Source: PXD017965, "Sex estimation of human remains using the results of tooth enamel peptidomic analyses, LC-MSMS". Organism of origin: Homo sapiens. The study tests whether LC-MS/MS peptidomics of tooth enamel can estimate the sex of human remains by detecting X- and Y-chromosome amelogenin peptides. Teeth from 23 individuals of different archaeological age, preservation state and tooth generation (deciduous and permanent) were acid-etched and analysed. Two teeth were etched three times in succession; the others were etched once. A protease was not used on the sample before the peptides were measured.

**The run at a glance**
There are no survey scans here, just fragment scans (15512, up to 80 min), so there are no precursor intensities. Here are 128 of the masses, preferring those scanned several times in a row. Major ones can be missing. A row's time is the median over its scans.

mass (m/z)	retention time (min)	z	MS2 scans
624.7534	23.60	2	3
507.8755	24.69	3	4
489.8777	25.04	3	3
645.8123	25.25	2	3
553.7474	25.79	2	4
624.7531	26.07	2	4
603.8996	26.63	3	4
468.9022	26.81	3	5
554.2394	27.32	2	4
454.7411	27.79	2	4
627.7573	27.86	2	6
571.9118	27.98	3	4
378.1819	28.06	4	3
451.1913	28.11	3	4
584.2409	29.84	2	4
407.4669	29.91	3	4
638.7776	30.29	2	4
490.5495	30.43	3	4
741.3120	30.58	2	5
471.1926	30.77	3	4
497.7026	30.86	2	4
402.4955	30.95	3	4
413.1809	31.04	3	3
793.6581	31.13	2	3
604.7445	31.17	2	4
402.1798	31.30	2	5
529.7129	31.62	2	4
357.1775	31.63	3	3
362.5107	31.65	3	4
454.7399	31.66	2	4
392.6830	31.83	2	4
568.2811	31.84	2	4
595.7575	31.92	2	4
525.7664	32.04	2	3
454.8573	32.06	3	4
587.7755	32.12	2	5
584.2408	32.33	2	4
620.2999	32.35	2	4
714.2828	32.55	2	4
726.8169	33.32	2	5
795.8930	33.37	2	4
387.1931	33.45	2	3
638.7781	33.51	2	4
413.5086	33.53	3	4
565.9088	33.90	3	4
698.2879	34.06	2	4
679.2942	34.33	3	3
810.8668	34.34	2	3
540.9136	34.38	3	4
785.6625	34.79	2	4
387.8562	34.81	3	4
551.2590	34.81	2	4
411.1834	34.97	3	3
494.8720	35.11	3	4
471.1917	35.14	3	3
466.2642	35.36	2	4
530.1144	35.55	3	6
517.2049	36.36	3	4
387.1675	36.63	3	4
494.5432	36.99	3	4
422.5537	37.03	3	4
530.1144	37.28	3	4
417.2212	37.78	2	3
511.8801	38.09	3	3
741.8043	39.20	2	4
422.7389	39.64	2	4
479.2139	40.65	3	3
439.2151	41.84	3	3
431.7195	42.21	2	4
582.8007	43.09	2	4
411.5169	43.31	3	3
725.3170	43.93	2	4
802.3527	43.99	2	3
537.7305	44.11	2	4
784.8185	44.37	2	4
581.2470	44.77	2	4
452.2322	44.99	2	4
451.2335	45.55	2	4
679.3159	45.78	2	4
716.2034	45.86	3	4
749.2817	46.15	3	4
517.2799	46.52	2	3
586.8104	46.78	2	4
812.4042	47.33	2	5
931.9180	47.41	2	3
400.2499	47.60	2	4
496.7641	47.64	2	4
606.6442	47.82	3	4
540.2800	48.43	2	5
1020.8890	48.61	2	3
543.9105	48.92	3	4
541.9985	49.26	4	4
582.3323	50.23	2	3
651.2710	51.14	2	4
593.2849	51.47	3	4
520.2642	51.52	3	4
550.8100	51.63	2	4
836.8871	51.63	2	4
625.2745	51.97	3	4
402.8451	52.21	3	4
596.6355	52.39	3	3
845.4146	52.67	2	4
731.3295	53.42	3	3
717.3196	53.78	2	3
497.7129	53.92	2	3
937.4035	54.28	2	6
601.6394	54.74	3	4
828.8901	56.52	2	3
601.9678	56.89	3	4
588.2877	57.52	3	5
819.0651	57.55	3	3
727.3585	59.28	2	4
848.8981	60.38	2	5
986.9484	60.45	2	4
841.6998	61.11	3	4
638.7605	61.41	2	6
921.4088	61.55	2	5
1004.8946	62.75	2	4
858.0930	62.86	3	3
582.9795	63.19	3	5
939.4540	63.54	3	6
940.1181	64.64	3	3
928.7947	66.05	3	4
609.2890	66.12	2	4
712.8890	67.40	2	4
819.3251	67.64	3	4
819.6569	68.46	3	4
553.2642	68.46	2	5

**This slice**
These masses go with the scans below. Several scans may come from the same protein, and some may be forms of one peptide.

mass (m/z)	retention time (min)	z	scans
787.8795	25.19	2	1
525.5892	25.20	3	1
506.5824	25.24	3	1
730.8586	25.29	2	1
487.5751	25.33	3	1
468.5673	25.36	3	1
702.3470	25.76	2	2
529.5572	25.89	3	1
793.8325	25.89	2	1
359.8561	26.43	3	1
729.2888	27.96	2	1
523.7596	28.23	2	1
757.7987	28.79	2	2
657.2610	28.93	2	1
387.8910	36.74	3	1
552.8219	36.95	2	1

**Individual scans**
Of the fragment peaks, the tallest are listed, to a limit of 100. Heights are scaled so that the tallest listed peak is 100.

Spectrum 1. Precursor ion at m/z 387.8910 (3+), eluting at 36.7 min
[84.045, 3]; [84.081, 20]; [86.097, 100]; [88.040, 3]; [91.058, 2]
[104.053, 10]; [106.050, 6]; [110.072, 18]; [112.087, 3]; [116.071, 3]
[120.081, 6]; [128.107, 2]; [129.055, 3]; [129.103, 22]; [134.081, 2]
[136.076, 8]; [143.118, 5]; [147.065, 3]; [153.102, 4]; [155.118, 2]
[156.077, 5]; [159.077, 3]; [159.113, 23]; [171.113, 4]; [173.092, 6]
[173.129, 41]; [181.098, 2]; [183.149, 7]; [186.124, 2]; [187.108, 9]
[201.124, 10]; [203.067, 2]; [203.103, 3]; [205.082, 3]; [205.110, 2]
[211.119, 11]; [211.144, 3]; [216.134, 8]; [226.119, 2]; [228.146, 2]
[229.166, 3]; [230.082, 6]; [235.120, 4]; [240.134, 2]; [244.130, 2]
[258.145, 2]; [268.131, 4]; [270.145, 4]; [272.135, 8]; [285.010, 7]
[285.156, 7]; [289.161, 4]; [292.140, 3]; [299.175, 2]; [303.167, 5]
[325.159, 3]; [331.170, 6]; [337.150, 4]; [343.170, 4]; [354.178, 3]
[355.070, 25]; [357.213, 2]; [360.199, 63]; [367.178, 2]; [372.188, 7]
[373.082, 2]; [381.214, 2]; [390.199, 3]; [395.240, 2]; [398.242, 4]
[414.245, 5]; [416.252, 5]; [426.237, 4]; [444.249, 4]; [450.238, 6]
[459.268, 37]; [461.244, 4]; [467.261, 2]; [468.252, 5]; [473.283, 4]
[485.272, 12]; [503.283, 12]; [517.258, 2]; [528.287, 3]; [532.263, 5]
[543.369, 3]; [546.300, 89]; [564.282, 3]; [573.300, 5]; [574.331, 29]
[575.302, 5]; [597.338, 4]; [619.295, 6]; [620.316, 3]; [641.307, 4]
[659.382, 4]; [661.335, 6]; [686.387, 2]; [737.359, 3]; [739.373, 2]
Ion assignments: y3 289.16, y4 360.20, y5 459.27, y6 546.30, y7 659.38, b2 216.13, b3 303.17, b4 416.25, b5 503.28, y3-NH3 272.14, y4-NH3 343.17, y6-H2O 528.29, b3-H2O 285.16, b4-H2O 398.24, b5-H2O 485.27, internal-VA-CO 143.12, internal-SV-CO 159.11, internal-VA 171.11, internal-SI-CO 173.13, internal-SV 187.11, internal-SI 201.12, internal-AR 228.15, internal-SVA-H2O 240.13, internal-SVA 258.15, internal-SVAR 414.25, K-NH3 immonium 84.08, L/I immonium 86.10, R-NH3 immonium 112.09
Best candidate: SKSISISVARGG
P(correct): 99%

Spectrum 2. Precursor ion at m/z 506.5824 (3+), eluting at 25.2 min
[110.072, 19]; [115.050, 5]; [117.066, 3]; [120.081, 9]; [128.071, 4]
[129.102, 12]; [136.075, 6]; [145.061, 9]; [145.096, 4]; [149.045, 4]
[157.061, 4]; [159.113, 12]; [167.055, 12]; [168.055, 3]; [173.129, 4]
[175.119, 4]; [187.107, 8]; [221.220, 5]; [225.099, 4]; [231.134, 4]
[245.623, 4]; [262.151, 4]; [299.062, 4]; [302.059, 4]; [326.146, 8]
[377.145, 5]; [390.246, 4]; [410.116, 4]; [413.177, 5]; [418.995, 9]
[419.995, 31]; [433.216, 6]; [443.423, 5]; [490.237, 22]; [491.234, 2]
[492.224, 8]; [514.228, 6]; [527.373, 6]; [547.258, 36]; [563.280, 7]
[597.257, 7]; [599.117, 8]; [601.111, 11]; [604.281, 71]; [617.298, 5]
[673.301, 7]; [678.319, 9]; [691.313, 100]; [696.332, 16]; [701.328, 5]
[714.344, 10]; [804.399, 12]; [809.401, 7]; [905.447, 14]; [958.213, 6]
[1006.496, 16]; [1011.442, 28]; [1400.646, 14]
Ion assignments: y5 433.22, y6 490.24, y6^2+ 245.62, y7 547.26, y8 604.28, y9 691.31, y10 804.40, y11 905.45, y12 1006.50, b2 187.11, b7 714.34, y2-H2O 115.05, y9-H2O 673.30, y13-H2O^2+ 563.28, y16-H2O 1400.65, y16-NH3^2+ 701.33, b7-H2O 696.33, a2 159.11, internal-SG-CO 117.07, internal-SG 145.06, internal-SH 225.10, internal-TSH 326.15, internal-STSH 413.18, H immonium 110.07
Best candidate: VSTSHTTISGGGSRGGG
P(correct): 99%

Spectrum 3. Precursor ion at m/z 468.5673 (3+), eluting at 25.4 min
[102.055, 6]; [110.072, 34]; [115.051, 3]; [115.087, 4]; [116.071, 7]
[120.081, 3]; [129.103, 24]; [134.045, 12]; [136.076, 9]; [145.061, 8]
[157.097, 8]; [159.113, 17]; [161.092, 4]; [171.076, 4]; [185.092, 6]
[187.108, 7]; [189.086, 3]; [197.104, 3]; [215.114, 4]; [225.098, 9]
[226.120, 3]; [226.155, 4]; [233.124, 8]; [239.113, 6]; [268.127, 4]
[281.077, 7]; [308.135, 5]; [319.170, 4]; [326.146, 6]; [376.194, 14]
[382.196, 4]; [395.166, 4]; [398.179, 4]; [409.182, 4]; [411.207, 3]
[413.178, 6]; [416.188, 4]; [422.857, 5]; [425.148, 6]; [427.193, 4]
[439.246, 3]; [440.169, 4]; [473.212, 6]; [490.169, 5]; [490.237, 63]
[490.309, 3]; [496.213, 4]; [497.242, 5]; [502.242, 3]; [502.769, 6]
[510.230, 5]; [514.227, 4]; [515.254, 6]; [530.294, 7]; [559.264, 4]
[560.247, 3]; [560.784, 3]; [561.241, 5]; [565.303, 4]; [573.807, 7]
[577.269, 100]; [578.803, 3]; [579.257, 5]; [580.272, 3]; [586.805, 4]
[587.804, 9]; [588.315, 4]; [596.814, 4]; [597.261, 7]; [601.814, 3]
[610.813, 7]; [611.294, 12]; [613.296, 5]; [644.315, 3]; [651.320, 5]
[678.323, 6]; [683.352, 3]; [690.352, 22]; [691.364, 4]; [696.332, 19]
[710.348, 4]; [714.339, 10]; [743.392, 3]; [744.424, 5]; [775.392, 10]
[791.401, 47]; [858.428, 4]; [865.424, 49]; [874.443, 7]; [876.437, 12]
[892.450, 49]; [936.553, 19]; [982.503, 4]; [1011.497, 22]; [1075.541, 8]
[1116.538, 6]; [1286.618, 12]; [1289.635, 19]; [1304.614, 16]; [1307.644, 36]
Against scan 2, this peptide measures about 114.05 Da lighter. Recurring here: scan 2's b2 and b7. Moved by the same mass: scan 2's y5 to 319.17 (y3 here), y6 to 376.19 (y4 here), y8 to 490.24 (y6 here), y9 to 577.27 (y7 here), y10 to 690.35 (y8 here).
Ion assignments: y3 319.17, y4 376.19, y6 490.24, y7 577.27, y8 690.35, y9 791.40, y10 892.45, y11^2+ 515.25, y12 1116.54, y14 1304.61, b2 187.11, b6 613.30, b7 714.34, y2-NH3 215.11, y5-NH3 416.19, y6-NH3 473.21, y7-H2O 559.26, y7-NH3 560.25, y10-H2O 874.44, y11-H2O 1011.50, y14-H2O 1286.62, b7-H2O 696.33, a2 159.11, internal-GG 115.05, internal-SG 145.06, internal-ST-CO 161.09, internal-ST-H2O 171.08, internal-ST 189.09, internal-SH-CO 197.10, internal-SH 225.10, internal-HT 239.11, internal-TSH-H2O 308.14, internal-TSH 326.15, internal-STSH 413.18, internal-TSHT 427.19, H immonium 110.07
Best candidate: VSTSHTTISGGGSRG
P(correct): 99%

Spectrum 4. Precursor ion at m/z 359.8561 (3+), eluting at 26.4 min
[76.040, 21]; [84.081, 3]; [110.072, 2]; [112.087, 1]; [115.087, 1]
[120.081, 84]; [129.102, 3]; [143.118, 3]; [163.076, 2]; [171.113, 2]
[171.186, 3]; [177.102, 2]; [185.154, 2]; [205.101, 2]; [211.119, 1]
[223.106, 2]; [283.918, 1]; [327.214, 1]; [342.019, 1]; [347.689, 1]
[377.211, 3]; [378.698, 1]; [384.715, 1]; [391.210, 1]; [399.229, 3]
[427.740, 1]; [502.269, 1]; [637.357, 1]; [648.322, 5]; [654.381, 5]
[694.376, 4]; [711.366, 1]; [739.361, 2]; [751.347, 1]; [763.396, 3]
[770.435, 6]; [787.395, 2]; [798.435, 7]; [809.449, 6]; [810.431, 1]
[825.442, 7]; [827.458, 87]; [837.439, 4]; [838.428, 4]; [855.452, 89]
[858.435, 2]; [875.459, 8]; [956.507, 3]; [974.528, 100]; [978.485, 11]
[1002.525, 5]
Ion assignments: y1 76.04, y2 223.11, y9 751.35, y11 978.49, b2 171.11, b3 327.21, b7 654.38, b9 798.44, b10 855.45, b11 1002.53, b7-NH3 637.36, b8-NH3 694.38, b8-NH3^2+ 347.69, b9-NH3^2+ 391.21, b10-H2O 837.44, b10-NH3 838.43, a2 143.12, a9 770.44, a10 827.46, a11 974.53, R-NH3 immonium 112.09, F immonium 120.08
Best candidate: VARGGGRGSGFG
P(correct): 99%

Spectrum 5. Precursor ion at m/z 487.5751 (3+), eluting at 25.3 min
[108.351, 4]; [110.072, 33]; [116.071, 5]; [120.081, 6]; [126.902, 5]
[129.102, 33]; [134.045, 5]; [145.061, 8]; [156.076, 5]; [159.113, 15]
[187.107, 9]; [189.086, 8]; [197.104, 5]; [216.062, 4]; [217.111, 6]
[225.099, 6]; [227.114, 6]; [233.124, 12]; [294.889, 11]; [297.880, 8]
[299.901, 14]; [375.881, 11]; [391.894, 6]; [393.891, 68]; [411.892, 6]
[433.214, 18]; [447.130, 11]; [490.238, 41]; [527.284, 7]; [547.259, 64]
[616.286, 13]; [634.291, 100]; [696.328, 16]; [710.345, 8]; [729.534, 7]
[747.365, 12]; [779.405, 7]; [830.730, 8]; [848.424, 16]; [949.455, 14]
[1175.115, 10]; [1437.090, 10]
Against scan 2, this peptide measures about 57.02 Da lighter. Shared peaks include that scan's b2. Moved by the same mass, divided by the ion's charge: that scan's y6 to 433.21 (y5 here), y6^2+ to 217.11 (y5^2+ here), y7 to 490.24 (y6 here), y8 to 547.26 (y7 here), y9 to 634.29 (y8 here).
Ion assignments: y5 433.21, y5^2+ 217.11, y6 490.24, y7 547.26, y8 634.29, y9 747.37, y10 848.42, y11 949.46, b2 187.11, y8-H2O 616.29, b7-H2O 696.33, a2 159.11, internal-SG 145.06, internal-ST 189.09, internal-SH-CO 197.10, internal-SH 225.10, H immonium 110.07
Best candidate: VSTSHTTISGGGSRGG
P(correct): 99%

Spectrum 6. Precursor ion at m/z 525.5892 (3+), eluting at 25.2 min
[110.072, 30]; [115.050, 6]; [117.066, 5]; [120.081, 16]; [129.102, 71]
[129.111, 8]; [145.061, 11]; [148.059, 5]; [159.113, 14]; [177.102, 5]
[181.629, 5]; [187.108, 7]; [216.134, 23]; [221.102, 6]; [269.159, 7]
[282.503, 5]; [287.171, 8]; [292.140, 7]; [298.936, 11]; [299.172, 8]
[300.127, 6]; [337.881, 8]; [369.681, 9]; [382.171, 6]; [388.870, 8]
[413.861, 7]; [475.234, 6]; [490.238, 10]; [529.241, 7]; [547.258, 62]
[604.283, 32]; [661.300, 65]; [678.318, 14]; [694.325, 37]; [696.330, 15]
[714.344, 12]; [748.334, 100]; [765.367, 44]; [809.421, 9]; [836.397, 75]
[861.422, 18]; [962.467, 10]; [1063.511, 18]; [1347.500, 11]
Relative to scan 2, the neutral mass is about 57.02 Da heavier. The peaks in common include scan 2's b2 and b7. Moved by the same mass: scan 2's y5 to 490.24 (y6 here), y6 to 547.26 (y7 here), y7 to 604.28 (y8 here), y8 to 661.30 (y9 here), y9 to 748.33 (y10 here).
Ion assignments: y6 490.24, y7 547.26, y8 604.28, y9 661.30, y10 748.33, y11 861.42, y12 962.47, y13 1063.51, b2 187.11, b7 714.34, y2-H2O 115.05, y7-H2O 529.24, b7-H2O 696.33, b8-H2O 809.42, a2 159.11, internal-SG-CO 117.07, internal-SG 145.06, H immonium 110.07
Best candidate: VSTSHTTISGGGSRGGGG
P(correct): 99%

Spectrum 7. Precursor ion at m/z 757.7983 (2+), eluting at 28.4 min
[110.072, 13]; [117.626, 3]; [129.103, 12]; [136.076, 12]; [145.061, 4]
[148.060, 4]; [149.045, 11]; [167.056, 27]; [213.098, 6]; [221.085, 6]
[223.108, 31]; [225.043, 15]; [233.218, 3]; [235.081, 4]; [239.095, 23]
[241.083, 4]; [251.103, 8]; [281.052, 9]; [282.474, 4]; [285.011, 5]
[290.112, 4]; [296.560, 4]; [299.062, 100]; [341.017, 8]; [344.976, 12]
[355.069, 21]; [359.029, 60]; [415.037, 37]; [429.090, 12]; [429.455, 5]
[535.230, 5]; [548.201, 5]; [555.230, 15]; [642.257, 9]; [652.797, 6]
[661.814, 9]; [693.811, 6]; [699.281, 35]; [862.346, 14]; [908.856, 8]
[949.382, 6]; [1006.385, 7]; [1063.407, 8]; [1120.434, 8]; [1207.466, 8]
Ion assignments: y2 213.10, y8 555.23, y9 642.26, y10 699.28, y11 862.35, y12 949.38, y13 1006.39, y14 1063.41, y15 1120.43, y16 1207.47, b2 251.10, b3-H2O 290.11, b7-H2O 548.20, a2 223.11, H immonium 110.07, Y immonium 136.08
Best candidate: SYGSGGGSYGSGGGGGGHG
P(correct): 99%

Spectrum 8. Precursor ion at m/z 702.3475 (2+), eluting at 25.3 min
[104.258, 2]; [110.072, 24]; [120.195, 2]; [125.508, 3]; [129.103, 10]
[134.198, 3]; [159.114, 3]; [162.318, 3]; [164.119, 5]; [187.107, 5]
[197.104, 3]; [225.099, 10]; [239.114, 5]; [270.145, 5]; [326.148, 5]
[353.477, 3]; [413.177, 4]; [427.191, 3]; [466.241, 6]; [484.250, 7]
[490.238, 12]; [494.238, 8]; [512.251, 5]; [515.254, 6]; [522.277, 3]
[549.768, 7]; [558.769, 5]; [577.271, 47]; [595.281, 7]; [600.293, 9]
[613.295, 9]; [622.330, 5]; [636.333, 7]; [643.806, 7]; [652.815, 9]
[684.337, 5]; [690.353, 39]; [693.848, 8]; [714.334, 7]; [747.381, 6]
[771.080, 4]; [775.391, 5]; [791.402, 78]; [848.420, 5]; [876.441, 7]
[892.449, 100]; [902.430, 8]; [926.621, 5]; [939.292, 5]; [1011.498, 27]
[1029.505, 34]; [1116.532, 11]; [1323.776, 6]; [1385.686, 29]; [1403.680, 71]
The same neutral mass as scan 3, at another charge and at about the same time. Recurring here: that scan's b7, y6, y7, y8, y9, y10, y11^2+ and y12.
Ion assignments: y6 490.24, y7 577.27, y8 690.35, y9 791.40, y10 892.45, y11 1029.51, y11^2+ 515.25, y12 1116.53, y12^2+ 558.77, y14^2+ 652.82, b2 187.11, b5 512.25, b6 613.30, b7 714.33, y11-H2O 1011.50, y12-H2O^2+ 549.77, y13-H2O^2+ 600.29, y14-H2O^2+ 643.81, b3-H2O 270.15, b5-H2O 494.24, b6-H2O 595.28, a2 159.11, a5 484.25, precursor 1403.68, internal-SH-CO 197.10, internal-SH 225.10, internal-HT 239.11, internal-TSH 326.15, internal-STSH 413.18, internal-TSHT 427.19, H immonium 110.07
Best candidate: VSTSHTTISGGGSRG
P(correct): 99%

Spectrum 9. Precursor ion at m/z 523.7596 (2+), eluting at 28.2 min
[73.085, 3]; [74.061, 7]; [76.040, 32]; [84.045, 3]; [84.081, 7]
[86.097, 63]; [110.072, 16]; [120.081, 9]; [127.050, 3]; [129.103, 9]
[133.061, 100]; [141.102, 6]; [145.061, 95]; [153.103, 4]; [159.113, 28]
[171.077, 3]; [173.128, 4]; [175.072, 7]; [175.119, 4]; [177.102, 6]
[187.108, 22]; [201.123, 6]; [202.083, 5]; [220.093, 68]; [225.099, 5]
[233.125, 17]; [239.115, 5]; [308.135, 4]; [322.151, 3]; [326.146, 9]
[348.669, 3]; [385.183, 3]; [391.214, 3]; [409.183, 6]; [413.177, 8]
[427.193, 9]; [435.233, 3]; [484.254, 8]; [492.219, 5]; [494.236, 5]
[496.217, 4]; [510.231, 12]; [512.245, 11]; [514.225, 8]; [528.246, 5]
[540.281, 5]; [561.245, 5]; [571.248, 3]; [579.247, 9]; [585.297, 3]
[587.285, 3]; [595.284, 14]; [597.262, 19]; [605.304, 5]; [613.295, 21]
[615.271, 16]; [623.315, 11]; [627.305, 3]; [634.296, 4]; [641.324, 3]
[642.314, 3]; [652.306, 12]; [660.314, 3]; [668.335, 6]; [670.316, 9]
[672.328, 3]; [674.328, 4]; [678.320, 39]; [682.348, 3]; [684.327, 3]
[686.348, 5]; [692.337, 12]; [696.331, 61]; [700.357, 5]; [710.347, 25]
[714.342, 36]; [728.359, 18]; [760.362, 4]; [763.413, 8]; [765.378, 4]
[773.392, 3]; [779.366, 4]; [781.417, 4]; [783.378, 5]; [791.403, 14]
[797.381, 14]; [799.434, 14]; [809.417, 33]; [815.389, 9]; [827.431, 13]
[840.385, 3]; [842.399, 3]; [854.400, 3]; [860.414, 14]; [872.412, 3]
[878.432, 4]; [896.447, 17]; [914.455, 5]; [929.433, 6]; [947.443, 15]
Relative to scan 3, the neutral mass is about 357.18 Da lighter. Recurring here: that scan's b2, b6 and b7. Moved by the same mass: that scan's y6 to 133.06 (y2 here), y7 to 220.09 (y3 here), y14 to 947.44 (y10 here).
Ion assignments: y1 76.04, y2 133.06, y3 220.09, y7 672.33, y9 860.41, y10 947.44, b2 187.11, b5 512.25, b6 613.30, b7 714.34, b8 827.43, b9 914.46, y3-H2O 202.08, y9-H2O 842.40, y10-H2O 929.43, b5-H2O 494.24, b6-H2O 595.28, b7-H2O 696.33, b7-H2O^2+ 348.67, b8-H2O 809.42, b9-H2O 896.45, a2 159.11, a5 484.25, a6 585.30, a7 686.35, a8 799.43, internal-SG-H2O 127.05, internal-SG 145.06, internal-IS-CO 173.13, internal-IS 201.12, internal-SH 225.10, internal-HT 239.12, internal-TSH-H2O 308.14, internal-TSH 326.15, internal-STSH 413.18, internal-TSHT 427.19, T immonium 74.06, L/I immonium 86.10, H immonium 110.07
Best candidate: VSTSHTTISGG
P(correct): 99%

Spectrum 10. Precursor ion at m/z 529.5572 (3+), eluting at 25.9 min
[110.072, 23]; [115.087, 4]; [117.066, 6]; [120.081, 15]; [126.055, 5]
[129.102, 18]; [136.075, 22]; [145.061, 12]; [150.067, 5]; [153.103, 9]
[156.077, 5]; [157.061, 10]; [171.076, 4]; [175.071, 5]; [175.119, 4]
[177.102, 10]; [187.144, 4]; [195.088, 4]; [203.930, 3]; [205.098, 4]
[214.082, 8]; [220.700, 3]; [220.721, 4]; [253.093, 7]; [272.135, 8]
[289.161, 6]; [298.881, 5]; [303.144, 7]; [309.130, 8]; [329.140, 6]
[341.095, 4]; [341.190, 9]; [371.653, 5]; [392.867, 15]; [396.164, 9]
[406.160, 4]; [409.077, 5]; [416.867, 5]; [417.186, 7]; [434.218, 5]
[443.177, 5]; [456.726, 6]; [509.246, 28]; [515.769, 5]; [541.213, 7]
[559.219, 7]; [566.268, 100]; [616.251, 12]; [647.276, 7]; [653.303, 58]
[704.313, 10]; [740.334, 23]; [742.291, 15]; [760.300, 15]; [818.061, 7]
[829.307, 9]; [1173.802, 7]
Ion assignments: y3 289.16, y5 509.25, y6 566.27, y7 653.30, y8 740.33, b4 309.13, b5 396.16, b6 559.22, b7 616.25, b9 760.30, y3-NH3 272.14, y4-H2O 434.22, b6-H2O 541.21, b9-H2O 742.29, b9-H2O^2+ 371.65, b10-H2O 829.31, internal-GS-CO 117.07, internal-GS 145.06, internal-SS-H2O 157.06, internal-SS 175.07, internal-GH 195.09, H immonium 110.07, Y immonium 136.08
Best candidate: GGHGSYGSGSSSGGYRGG
P(correct): 99%

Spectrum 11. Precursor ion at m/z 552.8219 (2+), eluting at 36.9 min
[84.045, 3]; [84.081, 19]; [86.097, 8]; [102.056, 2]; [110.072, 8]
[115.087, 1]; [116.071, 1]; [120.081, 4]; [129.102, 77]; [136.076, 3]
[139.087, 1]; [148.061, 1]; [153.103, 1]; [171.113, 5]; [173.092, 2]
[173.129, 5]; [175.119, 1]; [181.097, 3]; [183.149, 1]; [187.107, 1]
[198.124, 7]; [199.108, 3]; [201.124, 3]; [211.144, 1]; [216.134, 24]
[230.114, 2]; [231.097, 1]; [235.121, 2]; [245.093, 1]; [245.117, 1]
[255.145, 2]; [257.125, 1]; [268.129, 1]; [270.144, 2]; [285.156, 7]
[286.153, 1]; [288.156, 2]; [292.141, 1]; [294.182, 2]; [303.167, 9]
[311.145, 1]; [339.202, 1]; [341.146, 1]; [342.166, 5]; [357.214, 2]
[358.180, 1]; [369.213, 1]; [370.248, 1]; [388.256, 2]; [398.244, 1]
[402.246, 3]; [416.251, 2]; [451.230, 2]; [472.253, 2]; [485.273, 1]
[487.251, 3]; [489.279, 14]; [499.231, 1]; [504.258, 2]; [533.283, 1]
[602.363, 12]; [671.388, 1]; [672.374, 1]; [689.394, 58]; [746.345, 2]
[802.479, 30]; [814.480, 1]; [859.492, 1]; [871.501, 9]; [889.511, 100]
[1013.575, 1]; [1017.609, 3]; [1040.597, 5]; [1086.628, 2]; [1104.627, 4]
Relative to scan 1, the neutral mass is about 57.02 Da lighter. The peaks in common include scan 1's b2, b3 and b4. Shifted by that mass: scan 1's y5 to 402.25 (y4 here), y6 to 489.28 (y5 here), y7 to 602.36 (y6 here).
Ion assignments: y4 402.25, y5 489.28, y6 602.36, y7 689.39, y9 889.51, y10 1017.61, b2 216.13, b3 303.17, b4 416.25, y3-NH3 286.15, y5-NH3 472.25, y7-H2O 671.39, y7-NH3 672.37, y9-H2O 871.50, b2-H2O 198.12, b2-NH3 199.11, b3-H2O 285.16, b4-H2O 398.24, b5-H2O 485.27, a4 388.26, internal-VA 171.11, internal-SI-CO 173.13, internal-SV 187.11, internal-SI 201.12, internal-SIS-H2O 270.14, internal-SIS 288.16, K-NH3 immonium 84.08, L/I immonium 86.10
Best candidate: SKSISISVARG
P(correct): 99%

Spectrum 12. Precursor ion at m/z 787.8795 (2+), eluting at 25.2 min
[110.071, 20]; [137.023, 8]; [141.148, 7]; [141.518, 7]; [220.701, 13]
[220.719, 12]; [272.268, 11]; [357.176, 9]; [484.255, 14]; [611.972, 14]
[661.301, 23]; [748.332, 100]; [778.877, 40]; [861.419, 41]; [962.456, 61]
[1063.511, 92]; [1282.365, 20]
The same neutral mass as scan 6, at another charge and at about the same time. The peaks in common include that scan's y9, y10, y11, y12 and y13.
Ion assignments: y9 661.30, y10 748.33, y11 861.42, y12 962.46, y13 1063.51, b4-H2O 357.18, precursor-H2O^2+ 778.88, H immonium 110.07
Best candidate: VSTSHTTISGGGSRGGGG
P(correct): 90%

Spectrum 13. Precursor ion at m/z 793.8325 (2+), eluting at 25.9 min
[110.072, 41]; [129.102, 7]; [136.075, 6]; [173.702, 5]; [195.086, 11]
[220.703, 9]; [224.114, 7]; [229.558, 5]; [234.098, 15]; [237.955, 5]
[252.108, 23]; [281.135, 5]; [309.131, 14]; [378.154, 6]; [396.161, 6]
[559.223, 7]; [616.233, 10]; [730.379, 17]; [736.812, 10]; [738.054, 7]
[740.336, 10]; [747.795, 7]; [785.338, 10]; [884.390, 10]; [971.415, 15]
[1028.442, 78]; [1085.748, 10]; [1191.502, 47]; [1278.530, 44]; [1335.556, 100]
The same neutral mass as scan 10, at another charge and at about the same time. Shared peaks include scan 10's b4, b5, b6 and y8.
Ion assignments: y8 740.34, y10 884.39, y11 971.42, y12 1028.44, y13 1191.50, y14 1278.53, y15 1335.56, y16^2+ 736.81, b3 252.11, b4 309.13, b5 396.16, b6 559.22, b3-H2O 234.10, b5-H2O 378.15, b17-NH3^2+ 747.80, a3 224.11, a4 281.14, internal-GH 195.09, H immonium 110.07, Y immonium 136.08
Best candidate: GGHGSYGSGSSSGGYRGG
P(correct): 90%

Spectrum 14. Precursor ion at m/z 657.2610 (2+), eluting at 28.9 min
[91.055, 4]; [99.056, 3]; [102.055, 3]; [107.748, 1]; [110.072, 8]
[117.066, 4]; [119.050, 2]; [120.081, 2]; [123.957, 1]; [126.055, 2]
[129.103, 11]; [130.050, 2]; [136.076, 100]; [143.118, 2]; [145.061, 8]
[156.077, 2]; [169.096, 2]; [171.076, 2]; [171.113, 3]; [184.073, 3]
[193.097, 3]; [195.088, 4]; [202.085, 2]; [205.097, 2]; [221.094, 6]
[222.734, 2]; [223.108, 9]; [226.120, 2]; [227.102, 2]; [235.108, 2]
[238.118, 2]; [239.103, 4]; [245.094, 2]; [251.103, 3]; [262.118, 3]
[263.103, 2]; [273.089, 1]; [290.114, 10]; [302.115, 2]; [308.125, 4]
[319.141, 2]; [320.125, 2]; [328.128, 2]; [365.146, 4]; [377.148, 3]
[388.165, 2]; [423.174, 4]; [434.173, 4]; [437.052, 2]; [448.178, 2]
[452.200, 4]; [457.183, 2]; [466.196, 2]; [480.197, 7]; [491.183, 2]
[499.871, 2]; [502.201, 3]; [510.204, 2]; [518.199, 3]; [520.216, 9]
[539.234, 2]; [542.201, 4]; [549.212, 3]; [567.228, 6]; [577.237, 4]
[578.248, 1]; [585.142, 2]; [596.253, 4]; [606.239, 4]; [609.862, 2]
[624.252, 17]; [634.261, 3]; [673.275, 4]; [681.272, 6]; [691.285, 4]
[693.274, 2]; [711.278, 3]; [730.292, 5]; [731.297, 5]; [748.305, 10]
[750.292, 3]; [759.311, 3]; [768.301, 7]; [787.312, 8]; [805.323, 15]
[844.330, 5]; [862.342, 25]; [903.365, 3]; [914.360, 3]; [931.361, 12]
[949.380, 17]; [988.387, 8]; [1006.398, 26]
Ion assignments: y2 239.10, y5 520.22, y6 577.24, y7 634.26, y8 691.29, y9 748.31, y10 805.32, y11 862.34, y12 949.38, y13 1006.40, b2 145.06, b3 308.13, b4 365.15, b12 931.36, b13 988.39, y2-H2O 221.09, y5-H2O 502.20, y8-H2O 673.28, y9-H2O 730.29, y10-H2O 787.31, y11-H2O 844.33, b3-H2O 290.11, b5-H2O 434.17, b12-H2O^2+ 457.18, a2 117.07, internal-GH 195.09, internal-SY-CO 223.11, internal-SY 251.10, H immonium 110.07, Y immonium 136.08
Best candidate: GSYGSGGGGGGHGSYG
P(correct): 99%

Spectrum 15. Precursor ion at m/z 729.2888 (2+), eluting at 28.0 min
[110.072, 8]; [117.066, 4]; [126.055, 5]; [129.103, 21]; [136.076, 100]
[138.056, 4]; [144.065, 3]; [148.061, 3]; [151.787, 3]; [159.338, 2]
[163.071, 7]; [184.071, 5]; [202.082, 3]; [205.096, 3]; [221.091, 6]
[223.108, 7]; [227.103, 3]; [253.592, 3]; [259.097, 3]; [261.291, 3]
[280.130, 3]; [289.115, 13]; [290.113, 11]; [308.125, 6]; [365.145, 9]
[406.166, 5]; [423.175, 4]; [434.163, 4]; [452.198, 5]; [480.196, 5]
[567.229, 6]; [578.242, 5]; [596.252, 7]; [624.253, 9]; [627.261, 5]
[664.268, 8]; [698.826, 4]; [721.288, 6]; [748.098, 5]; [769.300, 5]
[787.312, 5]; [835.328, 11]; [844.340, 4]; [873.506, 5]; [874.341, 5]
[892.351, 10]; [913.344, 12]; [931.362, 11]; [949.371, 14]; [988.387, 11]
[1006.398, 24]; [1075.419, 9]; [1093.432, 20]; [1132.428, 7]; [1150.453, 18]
Against scan 14, this peptide measures about 144.06 Da heavier. Shared peaks include scan 14's b3, b4, b12 and b13. Shifted by that mass: scan 14's y5 to 664.27 (y7 here), y6 to 721.29 (y8 here), y8 to 835.33 (y10 here), y9 to 892.35 (y11 here), y10 to 949.37 (y12 here).
Ion assignments: y2 163.07, y7 664.27, y8 721.29, y10 835.33, y11 892.35, y12 949.37, y13 1006.40, y14 1093.43, y15 1150.45, b3 308.13, b4 365.15, b12 931.36, b13 988.39, b14 1075.42, y3-H2O 202.08, y11-H2O 874.34, y15-H2O 1132.43, b3-H2O 290.11, b5-H2O 434.16, b12-H2O 913.34, a2 117.07, a3 280.13, internal-YG 221.09, H immonium 110.07, Y immonium 136.08
Best candidate: GSYGSGGGGGGHGSYGSG
P(correct): 99%

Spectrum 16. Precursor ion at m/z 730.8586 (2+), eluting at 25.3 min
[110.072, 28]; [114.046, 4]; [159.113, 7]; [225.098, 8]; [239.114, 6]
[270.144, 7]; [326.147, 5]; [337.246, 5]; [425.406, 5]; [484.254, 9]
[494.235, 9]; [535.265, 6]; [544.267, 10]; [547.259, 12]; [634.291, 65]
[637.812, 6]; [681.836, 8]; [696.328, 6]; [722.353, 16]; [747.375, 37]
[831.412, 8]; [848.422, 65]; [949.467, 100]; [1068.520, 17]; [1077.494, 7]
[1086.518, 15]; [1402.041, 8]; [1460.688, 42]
The same neutral mass as scan 5, in a different charge state and at about the same time. Recurring here: scan 5's y7, y8, y9, y10 and y11.
Ion assignments: y7 547.26, y8 634.29, y9 747.38, y10 848.42, y11 949.47, y14^2+ 637.81, y12-H2O 1068.52, b3-H2O 270.14, b5-H2O 494.24, b7-H2O 696.33, a2 159.11, internal-SH 225.10, internal-HT 239.11, internal-TSH 326.15, H immonium 110.07
Best candidate: VSTSHTTISGGGSRGG
P(correct): 90%

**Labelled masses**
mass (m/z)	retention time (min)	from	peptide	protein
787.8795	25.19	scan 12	VSTSHTTISGGGSRGGGG	KRT1 (or a close relative), a contaminant
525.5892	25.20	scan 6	VSTSHTTISGGGSRGGGG	KRT1 (or a close relative), a contaminant
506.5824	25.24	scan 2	VSTSHTTISGGGSRGGG	KRT1 (or a close relative), a contaminant
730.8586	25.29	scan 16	VSTSHTTISGGGSRGG	KRT1 (or a close relative), a contaminant
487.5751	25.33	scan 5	VSTSHTTISGGGSRGG	KRT1 (or a close relative), a contaminant
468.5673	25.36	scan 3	VSTSHTTISGGGSRG	KRT1 (or a close relative), a contaminant
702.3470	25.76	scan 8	VSTSHTTISGGGSRG	KRT1 (or a close relative), a contaminant
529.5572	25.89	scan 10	GGHGSYGSGSSSGGYRGG	KRT1 (or a close relative), a contaminant
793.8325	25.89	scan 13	GGHGSYGSGSSSGGYRGG	KRT1 (or a close relative), a contaminant
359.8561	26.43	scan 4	VARGGGRGSGFG	KRT1 (or a close relative), a contaminant
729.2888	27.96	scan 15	GSYGSGGGGGGHGSYGSG	KRT1 (or a close relative), a contaminant
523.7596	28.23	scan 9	VSTSHTTISGG	KRT1 (or a close relative), a contaminant
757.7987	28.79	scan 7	SYGSGGGSYGSGGGGGGHG	KRT1 (or a close relative), a contaminant
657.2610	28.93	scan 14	GSYGSGGGGGGHGSYG	KRT1 (or a close relative), a contaminant
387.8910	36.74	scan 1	SKSISISVARGG	KRT1 (or a close relative), a contaminant
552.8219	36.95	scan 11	SKSISISVARG	KRT1 (or a close relative), a contaminant

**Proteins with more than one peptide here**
- Scans 1, 2, 3, 4, 5, 6, 7, 8, 9, 10, 11, 12, 13, 14, 15 and 16: 12 peptides of Keratin, type II cytoskeletal 1 (KRT1, P04264), a common contaminant. These scans cover residues 73-91, 505-522 and 558-590 of its 644 residues.